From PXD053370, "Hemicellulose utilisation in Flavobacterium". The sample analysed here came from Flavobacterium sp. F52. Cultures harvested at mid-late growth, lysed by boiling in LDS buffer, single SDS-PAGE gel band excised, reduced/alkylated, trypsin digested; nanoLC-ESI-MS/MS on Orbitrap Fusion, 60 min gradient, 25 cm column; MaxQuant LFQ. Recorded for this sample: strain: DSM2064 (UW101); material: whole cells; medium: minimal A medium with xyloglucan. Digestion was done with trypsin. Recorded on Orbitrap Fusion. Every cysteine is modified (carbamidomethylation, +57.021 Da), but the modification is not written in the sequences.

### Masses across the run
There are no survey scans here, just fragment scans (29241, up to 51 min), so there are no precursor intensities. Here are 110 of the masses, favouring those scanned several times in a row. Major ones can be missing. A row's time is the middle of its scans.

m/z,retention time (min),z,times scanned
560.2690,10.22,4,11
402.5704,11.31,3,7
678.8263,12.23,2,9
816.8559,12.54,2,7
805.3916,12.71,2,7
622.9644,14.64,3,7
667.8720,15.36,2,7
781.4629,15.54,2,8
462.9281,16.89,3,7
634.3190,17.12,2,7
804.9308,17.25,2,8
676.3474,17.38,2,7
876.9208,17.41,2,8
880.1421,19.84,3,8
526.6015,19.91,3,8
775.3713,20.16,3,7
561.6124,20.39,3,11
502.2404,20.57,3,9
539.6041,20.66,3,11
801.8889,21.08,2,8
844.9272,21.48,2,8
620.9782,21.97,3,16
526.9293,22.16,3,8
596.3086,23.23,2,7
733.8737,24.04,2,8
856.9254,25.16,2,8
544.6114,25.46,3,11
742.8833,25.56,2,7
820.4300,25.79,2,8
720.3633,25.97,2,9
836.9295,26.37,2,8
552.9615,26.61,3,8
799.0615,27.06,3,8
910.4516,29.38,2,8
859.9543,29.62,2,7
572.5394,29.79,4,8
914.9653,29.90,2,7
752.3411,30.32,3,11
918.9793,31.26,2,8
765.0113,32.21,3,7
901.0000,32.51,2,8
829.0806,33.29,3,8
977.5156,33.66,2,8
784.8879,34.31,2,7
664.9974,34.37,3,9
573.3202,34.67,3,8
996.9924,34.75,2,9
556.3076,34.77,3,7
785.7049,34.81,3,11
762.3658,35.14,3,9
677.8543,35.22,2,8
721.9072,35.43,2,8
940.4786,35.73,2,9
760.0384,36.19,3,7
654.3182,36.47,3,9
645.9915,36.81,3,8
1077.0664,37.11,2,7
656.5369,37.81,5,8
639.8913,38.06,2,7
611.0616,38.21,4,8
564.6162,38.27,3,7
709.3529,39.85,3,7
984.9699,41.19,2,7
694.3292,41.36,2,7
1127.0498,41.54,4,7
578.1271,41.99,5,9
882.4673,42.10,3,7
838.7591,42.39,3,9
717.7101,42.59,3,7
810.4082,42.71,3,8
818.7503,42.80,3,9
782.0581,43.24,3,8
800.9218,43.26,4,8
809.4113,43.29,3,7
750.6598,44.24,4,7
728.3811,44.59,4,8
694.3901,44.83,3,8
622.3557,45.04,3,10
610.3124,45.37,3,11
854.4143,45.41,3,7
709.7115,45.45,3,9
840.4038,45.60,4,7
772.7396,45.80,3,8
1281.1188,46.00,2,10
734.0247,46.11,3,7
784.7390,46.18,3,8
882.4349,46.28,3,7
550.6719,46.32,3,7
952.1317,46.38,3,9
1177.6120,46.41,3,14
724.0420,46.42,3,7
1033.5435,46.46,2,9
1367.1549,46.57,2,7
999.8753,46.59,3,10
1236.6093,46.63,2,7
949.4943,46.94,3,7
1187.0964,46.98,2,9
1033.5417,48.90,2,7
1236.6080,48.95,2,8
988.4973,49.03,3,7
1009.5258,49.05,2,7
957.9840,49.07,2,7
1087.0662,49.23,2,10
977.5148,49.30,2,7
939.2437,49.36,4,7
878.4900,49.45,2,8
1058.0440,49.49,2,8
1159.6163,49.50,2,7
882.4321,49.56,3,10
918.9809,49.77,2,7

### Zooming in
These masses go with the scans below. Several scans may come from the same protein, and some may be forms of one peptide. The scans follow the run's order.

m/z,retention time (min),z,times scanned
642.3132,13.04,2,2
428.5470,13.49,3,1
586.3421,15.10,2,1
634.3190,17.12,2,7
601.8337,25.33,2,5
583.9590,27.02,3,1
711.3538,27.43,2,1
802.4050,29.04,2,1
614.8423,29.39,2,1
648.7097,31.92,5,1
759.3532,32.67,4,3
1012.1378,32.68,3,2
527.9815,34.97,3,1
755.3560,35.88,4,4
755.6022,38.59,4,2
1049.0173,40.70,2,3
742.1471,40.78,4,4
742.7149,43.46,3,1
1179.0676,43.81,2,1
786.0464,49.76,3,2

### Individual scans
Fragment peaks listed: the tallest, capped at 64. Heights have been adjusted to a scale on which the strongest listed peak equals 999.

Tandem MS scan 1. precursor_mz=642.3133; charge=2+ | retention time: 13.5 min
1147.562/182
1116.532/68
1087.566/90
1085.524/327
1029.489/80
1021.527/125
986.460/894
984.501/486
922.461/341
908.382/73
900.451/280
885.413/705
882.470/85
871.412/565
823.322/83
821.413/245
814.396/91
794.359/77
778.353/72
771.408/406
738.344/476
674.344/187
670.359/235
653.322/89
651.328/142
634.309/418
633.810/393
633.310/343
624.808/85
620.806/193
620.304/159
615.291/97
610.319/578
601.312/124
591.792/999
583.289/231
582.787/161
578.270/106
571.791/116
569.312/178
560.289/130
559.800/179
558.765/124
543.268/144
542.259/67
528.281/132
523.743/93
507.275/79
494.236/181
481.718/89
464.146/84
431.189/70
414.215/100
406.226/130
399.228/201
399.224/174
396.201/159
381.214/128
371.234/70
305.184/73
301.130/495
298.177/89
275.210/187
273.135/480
Fragment ions: y_2 (275.210); y_6 (738.344); y_7 (885.413); y_8 (986.460); y_9 (1085.524); y_9^2+ (543.268); y_10^2+ (591.792); b_3 (298.177); b_4 (399.224); y_6-CH4SO (674.344); y_7-CH4SO (821.413); y_8-CH4SO (922.461); y_9-CH4SO (1021.527); y_10-CH4SO^2+ (559.800); y_10-H2O^2+ (582.787); b_4-H2O (381.214); b_5-H2O (528.281); prec-CH4SO^2+ (610.319); prec-H2O^2+ (633.310); prec-NH3^2+ (633.810); int(SNM(ox)D) (464.146); y_10-H2O^2+ iso1 (583.289); prec-NH3^2+ iso1 (634.309)
Rank 1: TPVTFSNM(ox)DKK 0.90
Probable second peptide in the scan: HYIGYGSTTTGK (2+, m/z 642.81): b_2 (301.130); y_3 (305.184); y_4 (406.226); b_3 (414.215); y_5 (507.275); y_7 (651.328); b_7 (778.353); y_8 (814.396); y_9 (871.412); y_10 (984.501); y_11 (1147.562)

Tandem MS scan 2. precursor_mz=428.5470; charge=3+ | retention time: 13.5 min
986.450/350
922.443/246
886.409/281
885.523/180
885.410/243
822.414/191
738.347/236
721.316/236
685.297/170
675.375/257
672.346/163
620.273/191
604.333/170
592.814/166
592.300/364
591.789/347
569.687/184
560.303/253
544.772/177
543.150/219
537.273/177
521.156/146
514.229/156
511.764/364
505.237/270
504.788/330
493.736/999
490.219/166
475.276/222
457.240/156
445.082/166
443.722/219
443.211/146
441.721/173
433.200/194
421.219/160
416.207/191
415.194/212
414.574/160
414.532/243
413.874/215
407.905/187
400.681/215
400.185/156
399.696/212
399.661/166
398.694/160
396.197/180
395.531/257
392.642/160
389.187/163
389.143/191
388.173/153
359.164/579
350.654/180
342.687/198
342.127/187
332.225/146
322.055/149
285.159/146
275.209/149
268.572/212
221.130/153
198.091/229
Same neutral mass as scan 1, at another charge and at about the same time. Shared peaks include that scan's y_2, y_6, y_7, y_8 and y_10^2+.
Fragment ions: y_2 (275.209); y_4 (537.273); y_6 (738.347); y_7 (885.410); y_7^2+ (443.211); y_8 (986.450); y_8^2+ (493.736); y_10^2+ (591.789); y_6-NH3 (721.316)
Rank 1: TPVTFSNM(ox)DKK 0.99

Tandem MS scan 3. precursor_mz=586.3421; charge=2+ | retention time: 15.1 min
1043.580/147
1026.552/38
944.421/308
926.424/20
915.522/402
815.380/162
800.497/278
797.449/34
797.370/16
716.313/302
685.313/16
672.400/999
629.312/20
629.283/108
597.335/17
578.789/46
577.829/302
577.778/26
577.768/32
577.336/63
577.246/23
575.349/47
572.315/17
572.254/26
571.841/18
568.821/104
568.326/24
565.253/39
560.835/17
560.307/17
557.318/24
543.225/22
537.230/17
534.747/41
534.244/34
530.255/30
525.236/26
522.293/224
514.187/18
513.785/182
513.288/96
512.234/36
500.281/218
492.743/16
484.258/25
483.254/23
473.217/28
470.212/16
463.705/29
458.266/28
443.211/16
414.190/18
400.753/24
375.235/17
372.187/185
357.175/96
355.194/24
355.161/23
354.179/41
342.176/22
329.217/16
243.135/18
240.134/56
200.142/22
Fragment ions: y_3 (375.235); y_5 (575.349); y_6 (672.400); y_7 (800.497); y_7^2+ (400.753); y_8 (915.522); y_8^2+ (458.266); y_9 (1043.580); y_9^2+ (522.293); b_3 (372.187); b_4 (500.281); b_5 (597.335); b_7 (797.449); y_9-NH3 (1026.552); y_9-H2O^2+ (513.288); y_9-NH3^2+ (513.785); b_2-NH3 (240.134); b_3-H2O (354.179); b_3-NH3 (355.161); b_4-NH3 (483.254); prec-H2O^2+ (577.336); prec-NH3^2+ (577.829)
Rank 1: KQDKPSLSLR 0.99

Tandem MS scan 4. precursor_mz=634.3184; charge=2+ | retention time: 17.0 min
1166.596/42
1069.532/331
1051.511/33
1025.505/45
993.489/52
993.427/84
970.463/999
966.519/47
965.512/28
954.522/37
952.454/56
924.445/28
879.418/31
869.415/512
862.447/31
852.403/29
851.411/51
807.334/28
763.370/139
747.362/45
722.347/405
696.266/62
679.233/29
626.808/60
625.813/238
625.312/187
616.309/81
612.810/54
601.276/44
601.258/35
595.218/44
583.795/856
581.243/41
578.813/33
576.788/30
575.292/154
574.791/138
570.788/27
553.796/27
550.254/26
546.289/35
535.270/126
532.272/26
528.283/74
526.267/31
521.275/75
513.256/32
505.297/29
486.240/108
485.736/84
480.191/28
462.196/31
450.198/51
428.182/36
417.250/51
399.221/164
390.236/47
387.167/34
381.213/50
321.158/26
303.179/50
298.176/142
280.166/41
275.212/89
Compared with scan 1, this peptide measures about 15.99 Da lighter. The peaks in common include scan 1's b_3 and b_4. Moved by the same mass, divided by the ion's charge: that scan's y_6 to 722.347, y_7 to 869.415, y_8 to 970.463, y_9 to 1069.532, y_9^2+ to 535.270.
Fragment ions: y_3 (390.236); y_4 (521.275); y_6 (722.347); y_7 (869.415); y_8 (970.463); y_8^2+ (485.736); y_9 (1069.532); y_9^2+ (535.270); y_10 (1166.596); y_10^2+ (583.795); b_3 (298.176); b_4 (399.221); b_5 (546.289); b_7 (747.362); b_9 (993.427); y_7-H2O (851.411); y_8-H2O (952.454); y_9-H2O (1051.511); y_9-H2O^2+ (526.267); y_10-H2O^2+ (574.791); b_3-H2O (280.166); b_4-H2O (381.213); b_5-H2O (528.283); prec-H2O^2+ (625.312); prec-NH3^2+ (625.813); int(TFSN) (450.198); int(FSNM) (480.191); int(PVTFS) (532.272); y_10-H2O^2+ iso1 (575.292)
Rank 1: TPVTFSNMDKK 0.99

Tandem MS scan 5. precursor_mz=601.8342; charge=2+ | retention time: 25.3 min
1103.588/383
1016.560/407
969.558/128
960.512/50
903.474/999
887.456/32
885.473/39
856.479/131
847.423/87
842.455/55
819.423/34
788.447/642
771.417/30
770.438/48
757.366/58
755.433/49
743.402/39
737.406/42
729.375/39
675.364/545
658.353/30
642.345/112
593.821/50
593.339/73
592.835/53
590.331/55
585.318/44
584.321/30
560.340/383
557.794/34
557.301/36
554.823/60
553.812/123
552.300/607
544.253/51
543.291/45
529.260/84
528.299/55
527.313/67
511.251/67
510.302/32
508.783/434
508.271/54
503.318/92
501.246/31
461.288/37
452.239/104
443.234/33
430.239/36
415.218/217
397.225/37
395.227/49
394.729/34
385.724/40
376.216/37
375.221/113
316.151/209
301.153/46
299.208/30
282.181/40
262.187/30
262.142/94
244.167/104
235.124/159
Fragment ions: y_2 (262.142); y_3 (375.221); y_4 (503.318); y_5 (560.340); y_6 (675.364); y_7 (788.447); y_7^2+ (394.729); y_8 (903.474); y_8^2+ (452.239); y_9 (1016.560); y_9^2+ (508.783); y_10 (1103.588); y_10^2+ (552.300); b_4 (415.218); b_5 (528.299); y_7-H2O (770.438); y_7-NH3 (771.417); y_7-H2O^2+ (385.724); y_8-H2O (885.473); y_8-H2O^2+ (443.234); y_10-H2O^2+ (543.291); b_3-H2O (282.181); prec-H2O^2+ (592.835); int(GKL) (299.208); int(SLD) (316.151); prec-H2O^2+ iso1 (593.339)
Rank 1: VSLDLDGKLDK 0.99

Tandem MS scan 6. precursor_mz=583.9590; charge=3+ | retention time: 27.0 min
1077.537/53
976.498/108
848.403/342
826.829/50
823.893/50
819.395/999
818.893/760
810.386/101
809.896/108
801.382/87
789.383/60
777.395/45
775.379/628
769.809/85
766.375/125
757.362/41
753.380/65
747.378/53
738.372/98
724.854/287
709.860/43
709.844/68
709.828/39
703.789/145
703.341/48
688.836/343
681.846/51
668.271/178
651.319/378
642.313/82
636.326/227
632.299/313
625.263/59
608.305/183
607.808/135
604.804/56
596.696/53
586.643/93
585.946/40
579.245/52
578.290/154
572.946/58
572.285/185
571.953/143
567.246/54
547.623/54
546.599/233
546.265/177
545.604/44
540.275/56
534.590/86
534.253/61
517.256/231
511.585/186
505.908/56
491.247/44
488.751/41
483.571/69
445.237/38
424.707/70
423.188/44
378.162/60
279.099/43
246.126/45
Fragment ions: y_4 (636.326); y_6 (848.403); y_6^2+ (424.707); y_7 (976.498); y_7^2+ (488.751); y_8 (1077.537); y_9^2+ (607.808); y_10^2+ (651.319); y_11^2+ (724.854); y_11^3+ (483.571); y_12^2+ (775.379); y_12^3+ (517.256); y_13^2+ (818.893); y_13^3+ (546.265); y_3-NH3 (491.247); y_3-NH3^2+ (246.126); y_10-H2O^2+ (642.313); y_12-H2O^2+ (766.375); y_13-H2O^2+ (809.896); y_13-NH3^2+ (810.386); prec-NH3^3+ (578.290); int(STFS) (423.188); y_13^3+ iso1 (546.599); y_9^2+ iso1 (608.305); y_13^2+ iso1 (819.395)
Rank 1: LSTFSHTKPDQWFR 0.99

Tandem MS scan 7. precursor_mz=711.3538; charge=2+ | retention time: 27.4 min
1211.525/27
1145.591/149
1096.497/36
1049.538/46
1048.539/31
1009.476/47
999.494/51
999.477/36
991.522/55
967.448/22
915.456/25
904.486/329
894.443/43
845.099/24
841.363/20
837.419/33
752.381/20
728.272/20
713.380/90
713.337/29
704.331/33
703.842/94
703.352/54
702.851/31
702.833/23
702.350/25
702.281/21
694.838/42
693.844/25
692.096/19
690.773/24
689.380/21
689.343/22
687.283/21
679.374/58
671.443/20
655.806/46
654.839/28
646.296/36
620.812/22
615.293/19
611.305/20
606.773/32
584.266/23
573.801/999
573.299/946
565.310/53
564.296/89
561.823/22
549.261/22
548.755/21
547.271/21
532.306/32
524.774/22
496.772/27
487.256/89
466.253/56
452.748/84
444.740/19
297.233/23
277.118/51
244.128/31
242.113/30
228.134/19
Fragment ions: y_5 (532.306); y_6 (679.374); y_8 (904.486); y_8^2+ (452.748); y_9 (991.522); y_10 (1048.539); y_10^2+ (524.774); y_11 (1145.591); y_11^2+ (573.299); b_2 (277.118); y_9-H2O^2+ (487.256); y_11-H2O^2+ (564.296); prec-H2O^2+ (702.350); int(PGS) (242.113); y_11^2+ iso1 (573.801); prec-H2O^2+ iso1 (702.851)
Rank 1: FEPGSPQFNSALK 0.99

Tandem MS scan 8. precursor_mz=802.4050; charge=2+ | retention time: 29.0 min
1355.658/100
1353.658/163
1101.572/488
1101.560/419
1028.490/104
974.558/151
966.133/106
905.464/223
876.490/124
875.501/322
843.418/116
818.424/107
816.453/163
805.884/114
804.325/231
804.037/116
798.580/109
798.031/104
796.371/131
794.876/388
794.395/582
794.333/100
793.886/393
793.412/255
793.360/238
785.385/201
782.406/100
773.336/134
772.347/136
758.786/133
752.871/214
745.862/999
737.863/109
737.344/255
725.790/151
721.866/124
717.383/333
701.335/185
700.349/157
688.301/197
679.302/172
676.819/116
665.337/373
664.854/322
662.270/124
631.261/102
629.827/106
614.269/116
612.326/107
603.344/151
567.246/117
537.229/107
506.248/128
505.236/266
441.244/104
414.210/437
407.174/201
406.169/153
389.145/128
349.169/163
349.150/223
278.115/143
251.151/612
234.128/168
Fragment ions: y_7 (818.424); y_8 (905.464); y_12 (1353.658); y_13^2+ (745.862); b_2 (251.151); b_3 (414.210); y_13-NH3^2+ (737.344); prec-NH3^2+ (793.886); prec-NH3^2+ iso1 (794.395)
Rank 1: LHYGDLSDSTNLIR 0.90

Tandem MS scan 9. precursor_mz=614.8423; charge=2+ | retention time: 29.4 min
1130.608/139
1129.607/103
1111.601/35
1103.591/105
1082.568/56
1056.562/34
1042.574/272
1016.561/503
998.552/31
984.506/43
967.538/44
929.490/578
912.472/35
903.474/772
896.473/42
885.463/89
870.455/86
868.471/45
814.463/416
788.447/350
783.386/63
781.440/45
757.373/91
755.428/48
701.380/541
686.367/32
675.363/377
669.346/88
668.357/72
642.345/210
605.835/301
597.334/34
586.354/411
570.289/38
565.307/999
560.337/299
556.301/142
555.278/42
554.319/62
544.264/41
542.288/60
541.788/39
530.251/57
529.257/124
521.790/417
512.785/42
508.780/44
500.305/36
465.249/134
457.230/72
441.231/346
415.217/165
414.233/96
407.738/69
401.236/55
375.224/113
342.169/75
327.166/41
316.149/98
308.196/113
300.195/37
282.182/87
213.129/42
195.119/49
Fragment ions: none
Rank 1: none found

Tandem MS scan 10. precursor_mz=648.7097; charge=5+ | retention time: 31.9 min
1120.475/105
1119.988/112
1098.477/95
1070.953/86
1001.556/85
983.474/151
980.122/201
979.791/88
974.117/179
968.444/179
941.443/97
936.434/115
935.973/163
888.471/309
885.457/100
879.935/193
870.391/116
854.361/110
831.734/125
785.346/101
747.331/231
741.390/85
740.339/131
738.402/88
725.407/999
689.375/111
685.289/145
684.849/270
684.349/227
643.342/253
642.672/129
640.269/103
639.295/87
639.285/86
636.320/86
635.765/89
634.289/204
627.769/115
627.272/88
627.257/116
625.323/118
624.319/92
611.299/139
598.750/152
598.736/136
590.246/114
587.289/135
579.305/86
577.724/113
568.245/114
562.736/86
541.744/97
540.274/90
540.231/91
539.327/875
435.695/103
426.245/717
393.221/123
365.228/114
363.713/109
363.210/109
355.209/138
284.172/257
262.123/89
Fragment ions: y_2 (284.172); y_3 (355.209); y_4 (426.245); y_5 (539.327); y_6 (725.407); y_6^2+ (363.210); y_7 (888.471); y_8 (1001.556); y_16^2+ (935.973); y_16^3+ (624.319); y_24^3+ (941.443); b_10^2+ (568.245); b_12^2+ (685.289); b_20^2+ (1119.988); int(LAAH) (393.221); int(PEANK) (540.274)
Rank 1: VGFNNSEYHSYAPEANKNTDLYWLAAHK 0.90

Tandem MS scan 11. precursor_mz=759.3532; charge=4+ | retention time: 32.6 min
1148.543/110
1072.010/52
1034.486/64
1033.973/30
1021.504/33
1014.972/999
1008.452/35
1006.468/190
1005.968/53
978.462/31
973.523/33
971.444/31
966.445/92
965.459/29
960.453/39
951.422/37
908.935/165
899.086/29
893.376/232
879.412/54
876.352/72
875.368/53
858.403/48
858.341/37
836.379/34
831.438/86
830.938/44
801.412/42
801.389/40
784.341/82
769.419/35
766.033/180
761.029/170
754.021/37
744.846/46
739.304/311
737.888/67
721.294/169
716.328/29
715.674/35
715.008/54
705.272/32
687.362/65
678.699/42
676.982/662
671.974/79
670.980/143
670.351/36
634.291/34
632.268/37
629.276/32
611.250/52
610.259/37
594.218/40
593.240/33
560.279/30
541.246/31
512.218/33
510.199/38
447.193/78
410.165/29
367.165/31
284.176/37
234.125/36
Fragment ions: y_2 (284.176); y_4 (560.279); y_6 (801.412); y_8 (1021.504); y_12^2+ (744.846); y_13^2+ (801.389); y_14^2+ (858.403); y_15^2+ (908.935); y_16^2+ (966.445); y_17^2+ (1014.972); y_17^3+ (676.982); y_20^2+ (1148.543); y_20^3+ (766.033); b_4 (510.199); b_5 (611.250); b_6 (739.304); b_8 (893.376); b_9 (1006.468); y_17-H2O^2+ (1005.968); b_5-H2O (593.240); b_5-NH3 (594.218); b_6-H2O (721.294); b_8-H2O (875.368); b_8-NH3 (876.352); a_2 (234.125); a_9 (978.462)
Rank 1: NFTM(ox)TQPGLPDTNIQDHSGYLQFEHK 0.99

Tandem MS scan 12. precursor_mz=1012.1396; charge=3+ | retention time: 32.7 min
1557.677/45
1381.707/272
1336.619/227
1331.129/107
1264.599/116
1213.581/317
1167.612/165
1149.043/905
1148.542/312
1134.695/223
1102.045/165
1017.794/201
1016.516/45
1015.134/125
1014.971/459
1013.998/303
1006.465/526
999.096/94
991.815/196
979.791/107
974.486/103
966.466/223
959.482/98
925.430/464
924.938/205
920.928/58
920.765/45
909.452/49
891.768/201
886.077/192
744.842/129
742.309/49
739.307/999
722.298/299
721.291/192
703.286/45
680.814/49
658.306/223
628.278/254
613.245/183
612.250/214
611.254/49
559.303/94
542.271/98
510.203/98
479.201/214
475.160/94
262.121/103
Same neutral mass as scan 11, at another charge and at about the same time. Shared peaks include that scan's b_4, b_5, b_6, b_9, y_12^2+, y_16^2+, y_17^2+ and y_20^2+.
Fragment ions: y_11^2+ (680.814); y_12^2+ (744.842); y_16^2+ (966.466); y_17^2+ (1014.971); y_20^2+ (1148.542); y_23^2+ (1336.619); b_2 (262.121); b_4 (510.203); b_5 (611.254); b_6 (739.307); b_9 (1006.465); y_4-H2O (542.271); b_6-H2O (721.291)
Rank 1: NFTM(ox)TQPGLPDTNIQDHSGYLQFEHK 0.90

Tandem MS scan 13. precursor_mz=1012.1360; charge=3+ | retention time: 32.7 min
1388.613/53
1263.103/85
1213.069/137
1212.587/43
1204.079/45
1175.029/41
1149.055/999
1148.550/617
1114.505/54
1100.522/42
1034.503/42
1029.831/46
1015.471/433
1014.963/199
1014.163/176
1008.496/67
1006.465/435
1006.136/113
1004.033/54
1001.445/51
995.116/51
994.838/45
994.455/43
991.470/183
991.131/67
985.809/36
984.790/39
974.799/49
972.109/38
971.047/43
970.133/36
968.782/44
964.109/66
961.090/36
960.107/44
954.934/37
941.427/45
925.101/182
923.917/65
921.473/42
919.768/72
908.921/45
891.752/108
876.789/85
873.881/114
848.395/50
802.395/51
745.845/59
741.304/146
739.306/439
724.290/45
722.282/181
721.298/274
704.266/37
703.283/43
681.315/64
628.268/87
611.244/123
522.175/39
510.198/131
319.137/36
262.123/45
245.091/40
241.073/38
The same neutral mass as scan 11, at another charge and at about the same time. The peaks in common include that scan's b_4, b_5, b_6, b_9, y_15^2+, y_17^2+ and y_20^2+.
Fragment ions: y_15^2+ (908.921); y_17^2+ (1014.963); y_20^2+ (1148.550); y_21^2+ (1212.587); y_22^2+ (1263.103); y_24^3+ (925.101); b_2 (262.123); b_4 (510.198); b_5 (611.244); b_6 (739.306); b_9 (1006.465); y_21-NH3^2+ (1204.079); b_2-NH3 (245.091); b_6-H2O (721.298); b_6-NH3 (722.282); b_17-H2O^2+ (954.934); prec-H2O^3+ (1006.136); y_17^2+ iso1 (1015.471); y_20^2+ iso1 (1149.055)
Rank 1: NFTM(ox)TQPGLPDTNIQDHSGYLQFEHK 0.60

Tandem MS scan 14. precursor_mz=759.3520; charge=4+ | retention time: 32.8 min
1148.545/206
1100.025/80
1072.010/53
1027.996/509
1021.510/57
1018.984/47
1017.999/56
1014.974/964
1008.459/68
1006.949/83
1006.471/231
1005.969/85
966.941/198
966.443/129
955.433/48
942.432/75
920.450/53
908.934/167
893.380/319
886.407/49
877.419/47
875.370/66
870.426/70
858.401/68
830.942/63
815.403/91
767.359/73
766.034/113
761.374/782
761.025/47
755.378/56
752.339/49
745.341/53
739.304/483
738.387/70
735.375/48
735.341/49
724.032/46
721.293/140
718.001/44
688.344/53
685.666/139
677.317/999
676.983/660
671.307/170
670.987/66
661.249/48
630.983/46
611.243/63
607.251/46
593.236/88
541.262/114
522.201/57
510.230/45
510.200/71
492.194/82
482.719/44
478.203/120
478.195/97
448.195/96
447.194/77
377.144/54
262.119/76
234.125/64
The same precursor as scan 11 and at about the same time. Shared peaks include scan 11's y_8, y_14^2+, y_15^2+, y_16^2+, y_17^2+, y_17^3+, y_20^2+ and y_20^3+.
Fragment ions: y_5 (688.344); y_8 (1021.510); y_14^2+ (858.401); y_15^2+ (908.934); y_16^2+ (966.443); y_17^2+ (1014.974); y_17^3+ (676.983); y_19^2+ (1100.025); y_20^2+ (1148.545); y_20^3+ (766.034); b_2 (262.119); b_4 (510.200); b_5 (611.243); b_6 (739.304); b_8 (893.380); b_9 (1006.471); y_5-NH3 (671.307); y_17-H2O^2+ (1005.969); b_4-H2O (492.194); b_5-H2O (593.236); b_6-H2O (721.293); b_8-H2O (875.370); b_17-NH3^2+ (955.433); a_2 (234.125); int(TM(ox)TQ) (478.195); int(PDTNI) (541.262); y_17^3+ iso1 (677.317); y_16^2+ iso1 (966.941)
Rank 1: NFTM(ox)TQPGLPDTNIQDHSGYLQFEHK 0.90

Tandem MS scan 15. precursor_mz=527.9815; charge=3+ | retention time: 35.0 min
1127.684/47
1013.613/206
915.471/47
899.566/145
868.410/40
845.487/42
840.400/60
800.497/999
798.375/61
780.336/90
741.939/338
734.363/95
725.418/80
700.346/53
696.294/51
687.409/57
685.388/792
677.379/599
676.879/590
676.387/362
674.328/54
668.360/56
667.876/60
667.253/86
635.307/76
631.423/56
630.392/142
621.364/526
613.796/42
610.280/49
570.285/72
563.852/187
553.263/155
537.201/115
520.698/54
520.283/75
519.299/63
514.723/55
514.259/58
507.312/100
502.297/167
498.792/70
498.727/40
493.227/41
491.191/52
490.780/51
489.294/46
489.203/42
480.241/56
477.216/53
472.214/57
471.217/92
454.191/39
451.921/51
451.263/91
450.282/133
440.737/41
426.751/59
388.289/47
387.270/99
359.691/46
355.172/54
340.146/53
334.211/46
Fragment ions: y_3 (387.270); y_4 (502.297); y_5 (630.392); y_7 (800.497); y_8 (899.566); y_8^2+ (450.282); y_9 (1013.613); y_9^2+ (507.312); y_10^2+ (563.852); y_11^2+ (621.364); y_12^2+ (685.388); y_13^2+ (741.939); y_9-NH3^2+ (498.792); y_12-H2O^2+ (676.387); y_12-NH3^2+ (676.879); int(QDLN) (471.217); y_12-NH3^2+ iso1 (677.379)
Rank 1: VLQDLNVGIKDVIR 0.99

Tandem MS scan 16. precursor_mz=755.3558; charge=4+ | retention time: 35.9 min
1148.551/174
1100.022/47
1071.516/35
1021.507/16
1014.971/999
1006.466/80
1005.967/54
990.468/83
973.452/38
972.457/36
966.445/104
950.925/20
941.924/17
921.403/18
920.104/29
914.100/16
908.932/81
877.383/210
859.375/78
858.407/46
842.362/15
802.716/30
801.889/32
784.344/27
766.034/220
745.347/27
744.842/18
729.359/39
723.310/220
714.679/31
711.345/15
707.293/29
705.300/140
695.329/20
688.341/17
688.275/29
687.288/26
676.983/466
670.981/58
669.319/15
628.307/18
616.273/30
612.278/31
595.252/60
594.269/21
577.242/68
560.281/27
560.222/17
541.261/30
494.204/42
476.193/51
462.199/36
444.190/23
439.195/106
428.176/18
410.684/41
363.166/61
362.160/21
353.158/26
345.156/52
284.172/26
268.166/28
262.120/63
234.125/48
Relative to scan 14, this peptide measures about 15.98 Da lighter. Recurring here: scan 14's y_14^2+, y_15^2+, y_16^2+, y_17^2+, y_17^3+, y_19^2+, y_20^2+ and y_20^3+. Moved by the same mass: scan 14's b_4 to 494.204, b_5 to 595.252, b_6 to 723.310, b_8 to 877.383, b_9 to 990.468.
Fragment ions: y_2 (284.172); y_4 (560.281); y_5 (688.341); y_8 (1021.507); y_12^2+ (744.842); y_14^2+ (858.407); y_15^2+ (908.932); y_16^2+ (966.445); y_17^2+ (1014.971); y_17^3+ (676.983); y_18^2+ (1071.516); y_18^3+ (714.679); y_19^2+ (1100.022); y_20^2+ (1148.551); y_20^3+ (766.034); b_2 (262.120); b_3 (363.166); b_4 (494.204); b_5 (595.252); b_6 (723.310); b_8 (877.383); b_9 (990.468); y_17-H2O^2+ (1005.967); y_17-NH3^2+ (1006.466); b_3-H2O (345.156); b_4-H2O (476.193); b_5-H2O (577.242); b_6-H2O (705.300); b_8-H2O (859.375); b_9-H2O (972.457); a_2 (234.125); int(PGL) (268.166); int(PDTN) (428.176); int(TMTQ) (462.199); int(PDTNI) (541.261); int(PDTNIQ) (669.319); y_12^2+ iso1 (745.347)
Rank 1: NFTMTQPGLPDTNIQDHSGYLQFEHK 0.99

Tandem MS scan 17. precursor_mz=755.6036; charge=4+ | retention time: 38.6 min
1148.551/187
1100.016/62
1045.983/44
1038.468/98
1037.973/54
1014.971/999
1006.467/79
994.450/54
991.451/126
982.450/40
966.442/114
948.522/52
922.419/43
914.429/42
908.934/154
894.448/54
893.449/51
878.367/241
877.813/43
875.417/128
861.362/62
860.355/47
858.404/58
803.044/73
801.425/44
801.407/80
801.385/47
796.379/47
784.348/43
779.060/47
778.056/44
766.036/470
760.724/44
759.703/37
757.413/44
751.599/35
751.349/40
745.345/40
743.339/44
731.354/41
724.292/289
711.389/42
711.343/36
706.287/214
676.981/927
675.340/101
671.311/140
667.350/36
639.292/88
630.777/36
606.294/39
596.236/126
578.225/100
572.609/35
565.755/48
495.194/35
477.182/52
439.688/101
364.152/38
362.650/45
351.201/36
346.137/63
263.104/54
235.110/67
Relative to scan 16, the neutral mass is about 0.99 Da heavier. The peaks in common include scan 16's y_14^2+, y_15^2+, y_16^2+, y_17^2+, y_17^3+, y_19^2+, y_20^2+ and y_20^3+. Moved by the same mass: scan 16's b_2 to 263.104, b_3 to 364.152, b_4 to 495.194, b_5 to 596.236, b_6 to 724.292.
Fragment ions: y_6 (801.425); y_13^2+ (801.385); y_14^2+ (858.404); y_14^3+ (572.609); y_15^2+ (908.934); y_15^3+ (606.294); y_16^2+ (966.442); y_17^2+ (1014.971); y_17^3+ (676.981); y_19^2+ (1100.016); y_20^2+ (1148.551); y_20^3+ (766.036); b_2 (263.104); b_3 (364.152); b_4 (495.194); b_5 (596.236); b_6 (724.292); b_8 (878.367); b_9 (991.451); y_5-NH3 (671.311); y_17-NH3^2+ (1006.467); b_3-H2O (346.137); b_4-H2O (477.182); b_5-H2O (578.225); b_6-H2O (706.287); b_8-H2O (860.355); a_2 (235.110); prec-NH3^4+ (751.349); prec-NH3^4+ iso1 (751.599)
Rank 1: N(deam)FTMTQPGLPDTNIQDHSGYLQFEHK 0.98

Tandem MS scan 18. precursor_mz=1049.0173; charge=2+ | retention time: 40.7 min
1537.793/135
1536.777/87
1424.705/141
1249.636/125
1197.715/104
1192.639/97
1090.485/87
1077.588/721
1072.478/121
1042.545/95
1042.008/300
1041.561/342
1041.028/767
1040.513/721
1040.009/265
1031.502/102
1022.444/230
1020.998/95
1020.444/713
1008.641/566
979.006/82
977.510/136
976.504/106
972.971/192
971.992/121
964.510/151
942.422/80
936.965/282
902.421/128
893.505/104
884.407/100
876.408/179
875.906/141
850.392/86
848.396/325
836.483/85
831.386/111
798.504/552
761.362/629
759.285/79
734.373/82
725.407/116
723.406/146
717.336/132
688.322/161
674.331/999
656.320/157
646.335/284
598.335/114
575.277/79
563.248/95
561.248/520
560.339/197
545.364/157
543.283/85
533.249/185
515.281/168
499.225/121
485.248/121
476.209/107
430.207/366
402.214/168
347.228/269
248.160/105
Fragment ions: y_2 (248.160); y_3 (347.228); y_5 (560.339); y_6 (723.406); y_7 (836.483); y_8 (893.505); y_10 (1077.588); y_12 (1249.636); y_15 (1536.777); b_5 (430.207); b_6 (561.248); b_7 (674.331); b_8 (761.362); b_9 (848.396); b_11 (1020.444); b_7-H2O (656.320); a_5 (402.214); a_6 (533.249); a_7 (646.335); prec-H2O^2+ (1040.009); prec-NH3^2+ (1040.513); y_15 iso1 (1537.793)
Rank 1: GPAGFMLSSGDPSGLYNVVTK 0.90; or PGAGFMLSSGDPSGLYNVVTK 0.05
Probable second peptide in the scan: AVSGTVSDNAGMPLPGVSVLVK (2+, m/z 1049.56): b_6 (515.281); y_5 (545.364); b_8 (717.336); y_8 (798.504); b_9 (831.386); b_10 (902.421); y_10 (1008.641); b_12 (1090.485)

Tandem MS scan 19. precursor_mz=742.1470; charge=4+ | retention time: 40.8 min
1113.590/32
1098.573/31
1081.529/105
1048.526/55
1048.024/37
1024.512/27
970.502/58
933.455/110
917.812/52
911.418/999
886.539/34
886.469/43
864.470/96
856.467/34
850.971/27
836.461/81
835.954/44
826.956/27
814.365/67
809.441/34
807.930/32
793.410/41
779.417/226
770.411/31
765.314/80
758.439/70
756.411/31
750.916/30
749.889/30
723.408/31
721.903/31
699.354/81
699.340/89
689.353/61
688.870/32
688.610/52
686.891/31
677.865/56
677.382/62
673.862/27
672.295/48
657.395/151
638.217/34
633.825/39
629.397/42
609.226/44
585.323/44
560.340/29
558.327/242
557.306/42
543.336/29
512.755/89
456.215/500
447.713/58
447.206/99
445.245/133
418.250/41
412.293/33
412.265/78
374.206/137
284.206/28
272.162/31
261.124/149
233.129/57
Fragment ions: y_3 (412.265); y_6 (699.340); y_7 (814.365); y_8 (911.418); y_8^2+ (456.215); y_9 (1024.512); y_9^2+ (512.755); y_10 (1081.529); y_18^2+ (933.455); y_20^2+ (1048.024); y_23^3+ (793.410); y_26^3+ (917.812); y_26^4+ (688.610); y_8-H2O^2+ (447.206); int(PY-CO) (233.129); int(PY) (261.124); int(LPY) (374.206); int(PYIA) (445.245); int(PYIAL) (558.327); int(PYIALV) (657.395); y_20^2+ iso1 (1048.526)
Rank 1: TLPYIALVTKPGVTMADLGIPDDGDHKK 0.90

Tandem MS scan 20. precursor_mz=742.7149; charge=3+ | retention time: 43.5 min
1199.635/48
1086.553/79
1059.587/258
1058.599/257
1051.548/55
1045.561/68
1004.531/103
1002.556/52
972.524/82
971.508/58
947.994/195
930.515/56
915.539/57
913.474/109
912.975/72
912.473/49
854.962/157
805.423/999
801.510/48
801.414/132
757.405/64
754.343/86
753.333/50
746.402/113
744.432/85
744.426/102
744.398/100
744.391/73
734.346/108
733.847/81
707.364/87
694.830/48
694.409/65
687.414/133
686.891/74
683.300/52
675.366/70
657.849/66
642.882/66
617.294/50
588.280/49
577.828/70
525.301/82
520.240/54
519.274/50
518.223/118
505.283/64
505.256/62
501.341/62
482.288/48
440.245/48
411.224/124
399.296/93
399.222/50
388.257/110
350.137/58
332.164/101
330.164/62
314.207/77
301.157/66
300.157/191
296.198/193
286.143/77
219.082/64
Fragment ions: y_4 (525.301); y_6 (801.414); y_8 (971.508); y_9 (1086.553); y_10 (1199.635); y_12^2+ (707.364); y_14^2+ (805.423); y_15^2+ (854.962); y_17^2+ (947.994); y_18^2+ (1004.531); b_2 (219.082); b_3 (332.164); b_5 (518.223); b_6 (617.294); b_9 (912.473); int(VPV) (296.198); int(IADV) (399.222); int(DVPV) (411.224)
Rank 1: SMIADVPVVDIDAVFESYKK 0.99
Probable second peptide in the scan: ISLIGSNLWIIQK (2+, m/z 742.94): b_3 (314.207); y_3 (388.257); y_4 (501.341); y_5 (687.414); y_9 (1058.599)

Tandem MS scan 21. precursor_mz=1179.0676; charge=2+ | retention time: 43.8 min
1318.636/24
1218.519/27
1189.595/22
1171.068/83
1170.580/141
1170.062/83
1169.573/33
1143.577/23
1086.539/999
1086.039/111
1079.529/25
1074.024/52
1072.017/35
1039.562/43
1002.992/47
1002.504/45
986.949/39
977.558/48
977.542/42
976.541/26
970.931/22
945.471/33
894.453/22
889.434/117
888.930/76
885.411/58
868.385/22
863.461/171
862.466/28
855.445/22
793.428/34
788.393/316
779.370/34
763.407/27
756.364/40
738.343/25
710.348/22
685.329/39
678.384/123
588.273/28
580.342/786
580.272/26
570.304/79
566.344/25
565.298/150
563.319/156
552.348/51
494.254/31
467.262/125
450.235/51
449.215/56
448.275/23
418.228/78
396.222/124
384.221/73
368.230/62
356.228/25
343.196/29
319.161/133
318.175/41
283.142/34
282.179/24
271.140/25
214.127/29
Fragment ions: y_3 (318.175); y_8 (862.466); b_3 (271.140); b_4 (384.221); b_5 (570.304); b_6 (685.329); b_7 (756.364); y_16-H2O^2+ (885.411); b_7-H2O (738.343); a_4 (356.228); prec-H2O^2+ (1170.062)
Rank 1: NVGIWDADSNM(ox)YLGQIFVNGK 0.90
Probable second peptide in the scan: ALPANLPDFVEADITPLEMGNK (2+, m/z 1178.10): b_3 (282.179); y_4 (449.215); b_5 (467.262); b_6 (580.342); y_7 (788.393)

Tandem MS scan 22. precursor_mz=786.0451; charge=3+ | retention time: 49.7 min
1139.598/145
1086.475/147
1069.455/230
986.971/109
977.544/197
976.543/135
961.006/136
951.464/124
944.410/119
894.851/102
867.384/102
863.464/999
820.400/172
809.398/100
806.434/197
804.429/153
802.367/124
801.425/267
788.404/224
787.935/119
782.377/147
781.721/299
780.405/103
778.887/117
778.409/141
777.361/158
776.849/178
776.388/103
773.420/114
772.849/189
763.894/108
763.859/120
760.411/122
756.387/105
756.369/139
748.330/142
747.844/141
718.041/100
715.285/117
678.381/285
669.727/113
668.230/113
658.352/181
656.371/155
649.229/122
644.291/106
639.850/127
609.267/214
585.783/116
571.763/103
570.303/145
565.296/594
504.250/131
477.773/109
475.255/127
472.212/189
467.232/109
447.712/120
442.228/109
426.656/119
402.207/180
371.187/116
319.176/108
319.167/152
Fragment ions: y_3 (319.167); y_5 (565.296); y_6 (678.381); y_7 (806.434); y_8 (863.464); y_9 (976.543); y_10 (1139.598); y_17^2+ (986.971); b_5 (570.303); b_7 (756.369); b_10 (1086.475); b_8-H2O (867.384); b_10-NH3 (1069.455); int(IFVN(deam)) (475.255)
Rank 1: NVGIWDAESNMYLGQIFVN(deam)GK 0.95

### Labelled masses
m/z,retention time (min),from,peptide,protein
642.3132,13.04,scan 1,TPVTFSNM(ox)DKK,-
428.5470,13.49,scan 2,TPVTFSNM(ox)DKK,-
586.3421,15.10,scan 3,KQDKPSLSLR,Iron complex outermembrane recepter protein (A0ABY0LU57)
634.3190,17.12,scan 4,TPVTFSNMDKK,-
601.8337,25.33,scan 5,VSLDLDGKLDK,Iron complex outermembrane recepter protein (A0ABY0LU57)
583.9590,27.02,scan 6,LSTFSHTKPDQWFR,-
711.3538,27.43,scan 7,FEPGSPQFNSALK,-
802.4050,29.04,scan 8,LHYGDLSDSTNLIR,-
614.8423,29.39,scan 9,unknown,-
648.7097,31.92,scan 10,VGFNNSEYHSYAPEANKNTDLYWLAAHK,-
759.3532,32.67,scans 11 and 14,NFTM(ox)TQPGLPDTNIQDHSGYLQFEHK,Iron complex outermembrane recepter protein (A0ABY0LU57)
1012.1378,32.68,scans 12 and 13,NFTM(ox)TQPGLPDTNIQDHSGYLQFEHK,Iron complex outermembrane recepter protein (A0ABY0LU57)
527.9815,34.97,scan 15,VLQDLNVGIKDVIR,-
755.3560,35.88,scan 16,NFTMTQPGLPDTNIQDHSGYLQFEHK,Iron complex outermembrane recepter protein (A0ABY0LU57)
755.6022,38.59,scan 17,N(deam)FTMTQPGLPDTNIQDHSGYLQFEHK,Iron complex outermembrane recepter protein (A0ABY0LU57)
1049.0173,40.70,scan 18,GPAGFMLSSGDPSGLYNVVTK,Iron complex outermembrane recepter protein (A0ABY0LU57)
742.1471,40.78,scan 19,TLPYIALVTKPGVTMADLGIPDDGDHKK,-
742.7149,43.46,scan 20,SMIADVPVVDIDAVFESYKK,-
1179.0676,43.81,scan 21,NVGIWDADSNM(ox)YLGQIFVNGK,a variant or close relative of Iron complex outermembrane recepter protein (A0ABY0LU57)
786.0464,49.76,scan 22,NVGIWDAESNMYLGQIFVN(deam)GK,Iron complex outermembrane recepter protein (A0ABY0LU57)

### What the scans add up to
- Scans 3, 5, 11, 12, 14, 16, 17, 18, 21 and 22: 6 peptides of Iron complex outermembrane recepter protein (SAMN02927916_2387, A0ABY0LU57, Flavobacterium anhuiense) or of its close relatives. Scan 13 may belong here too.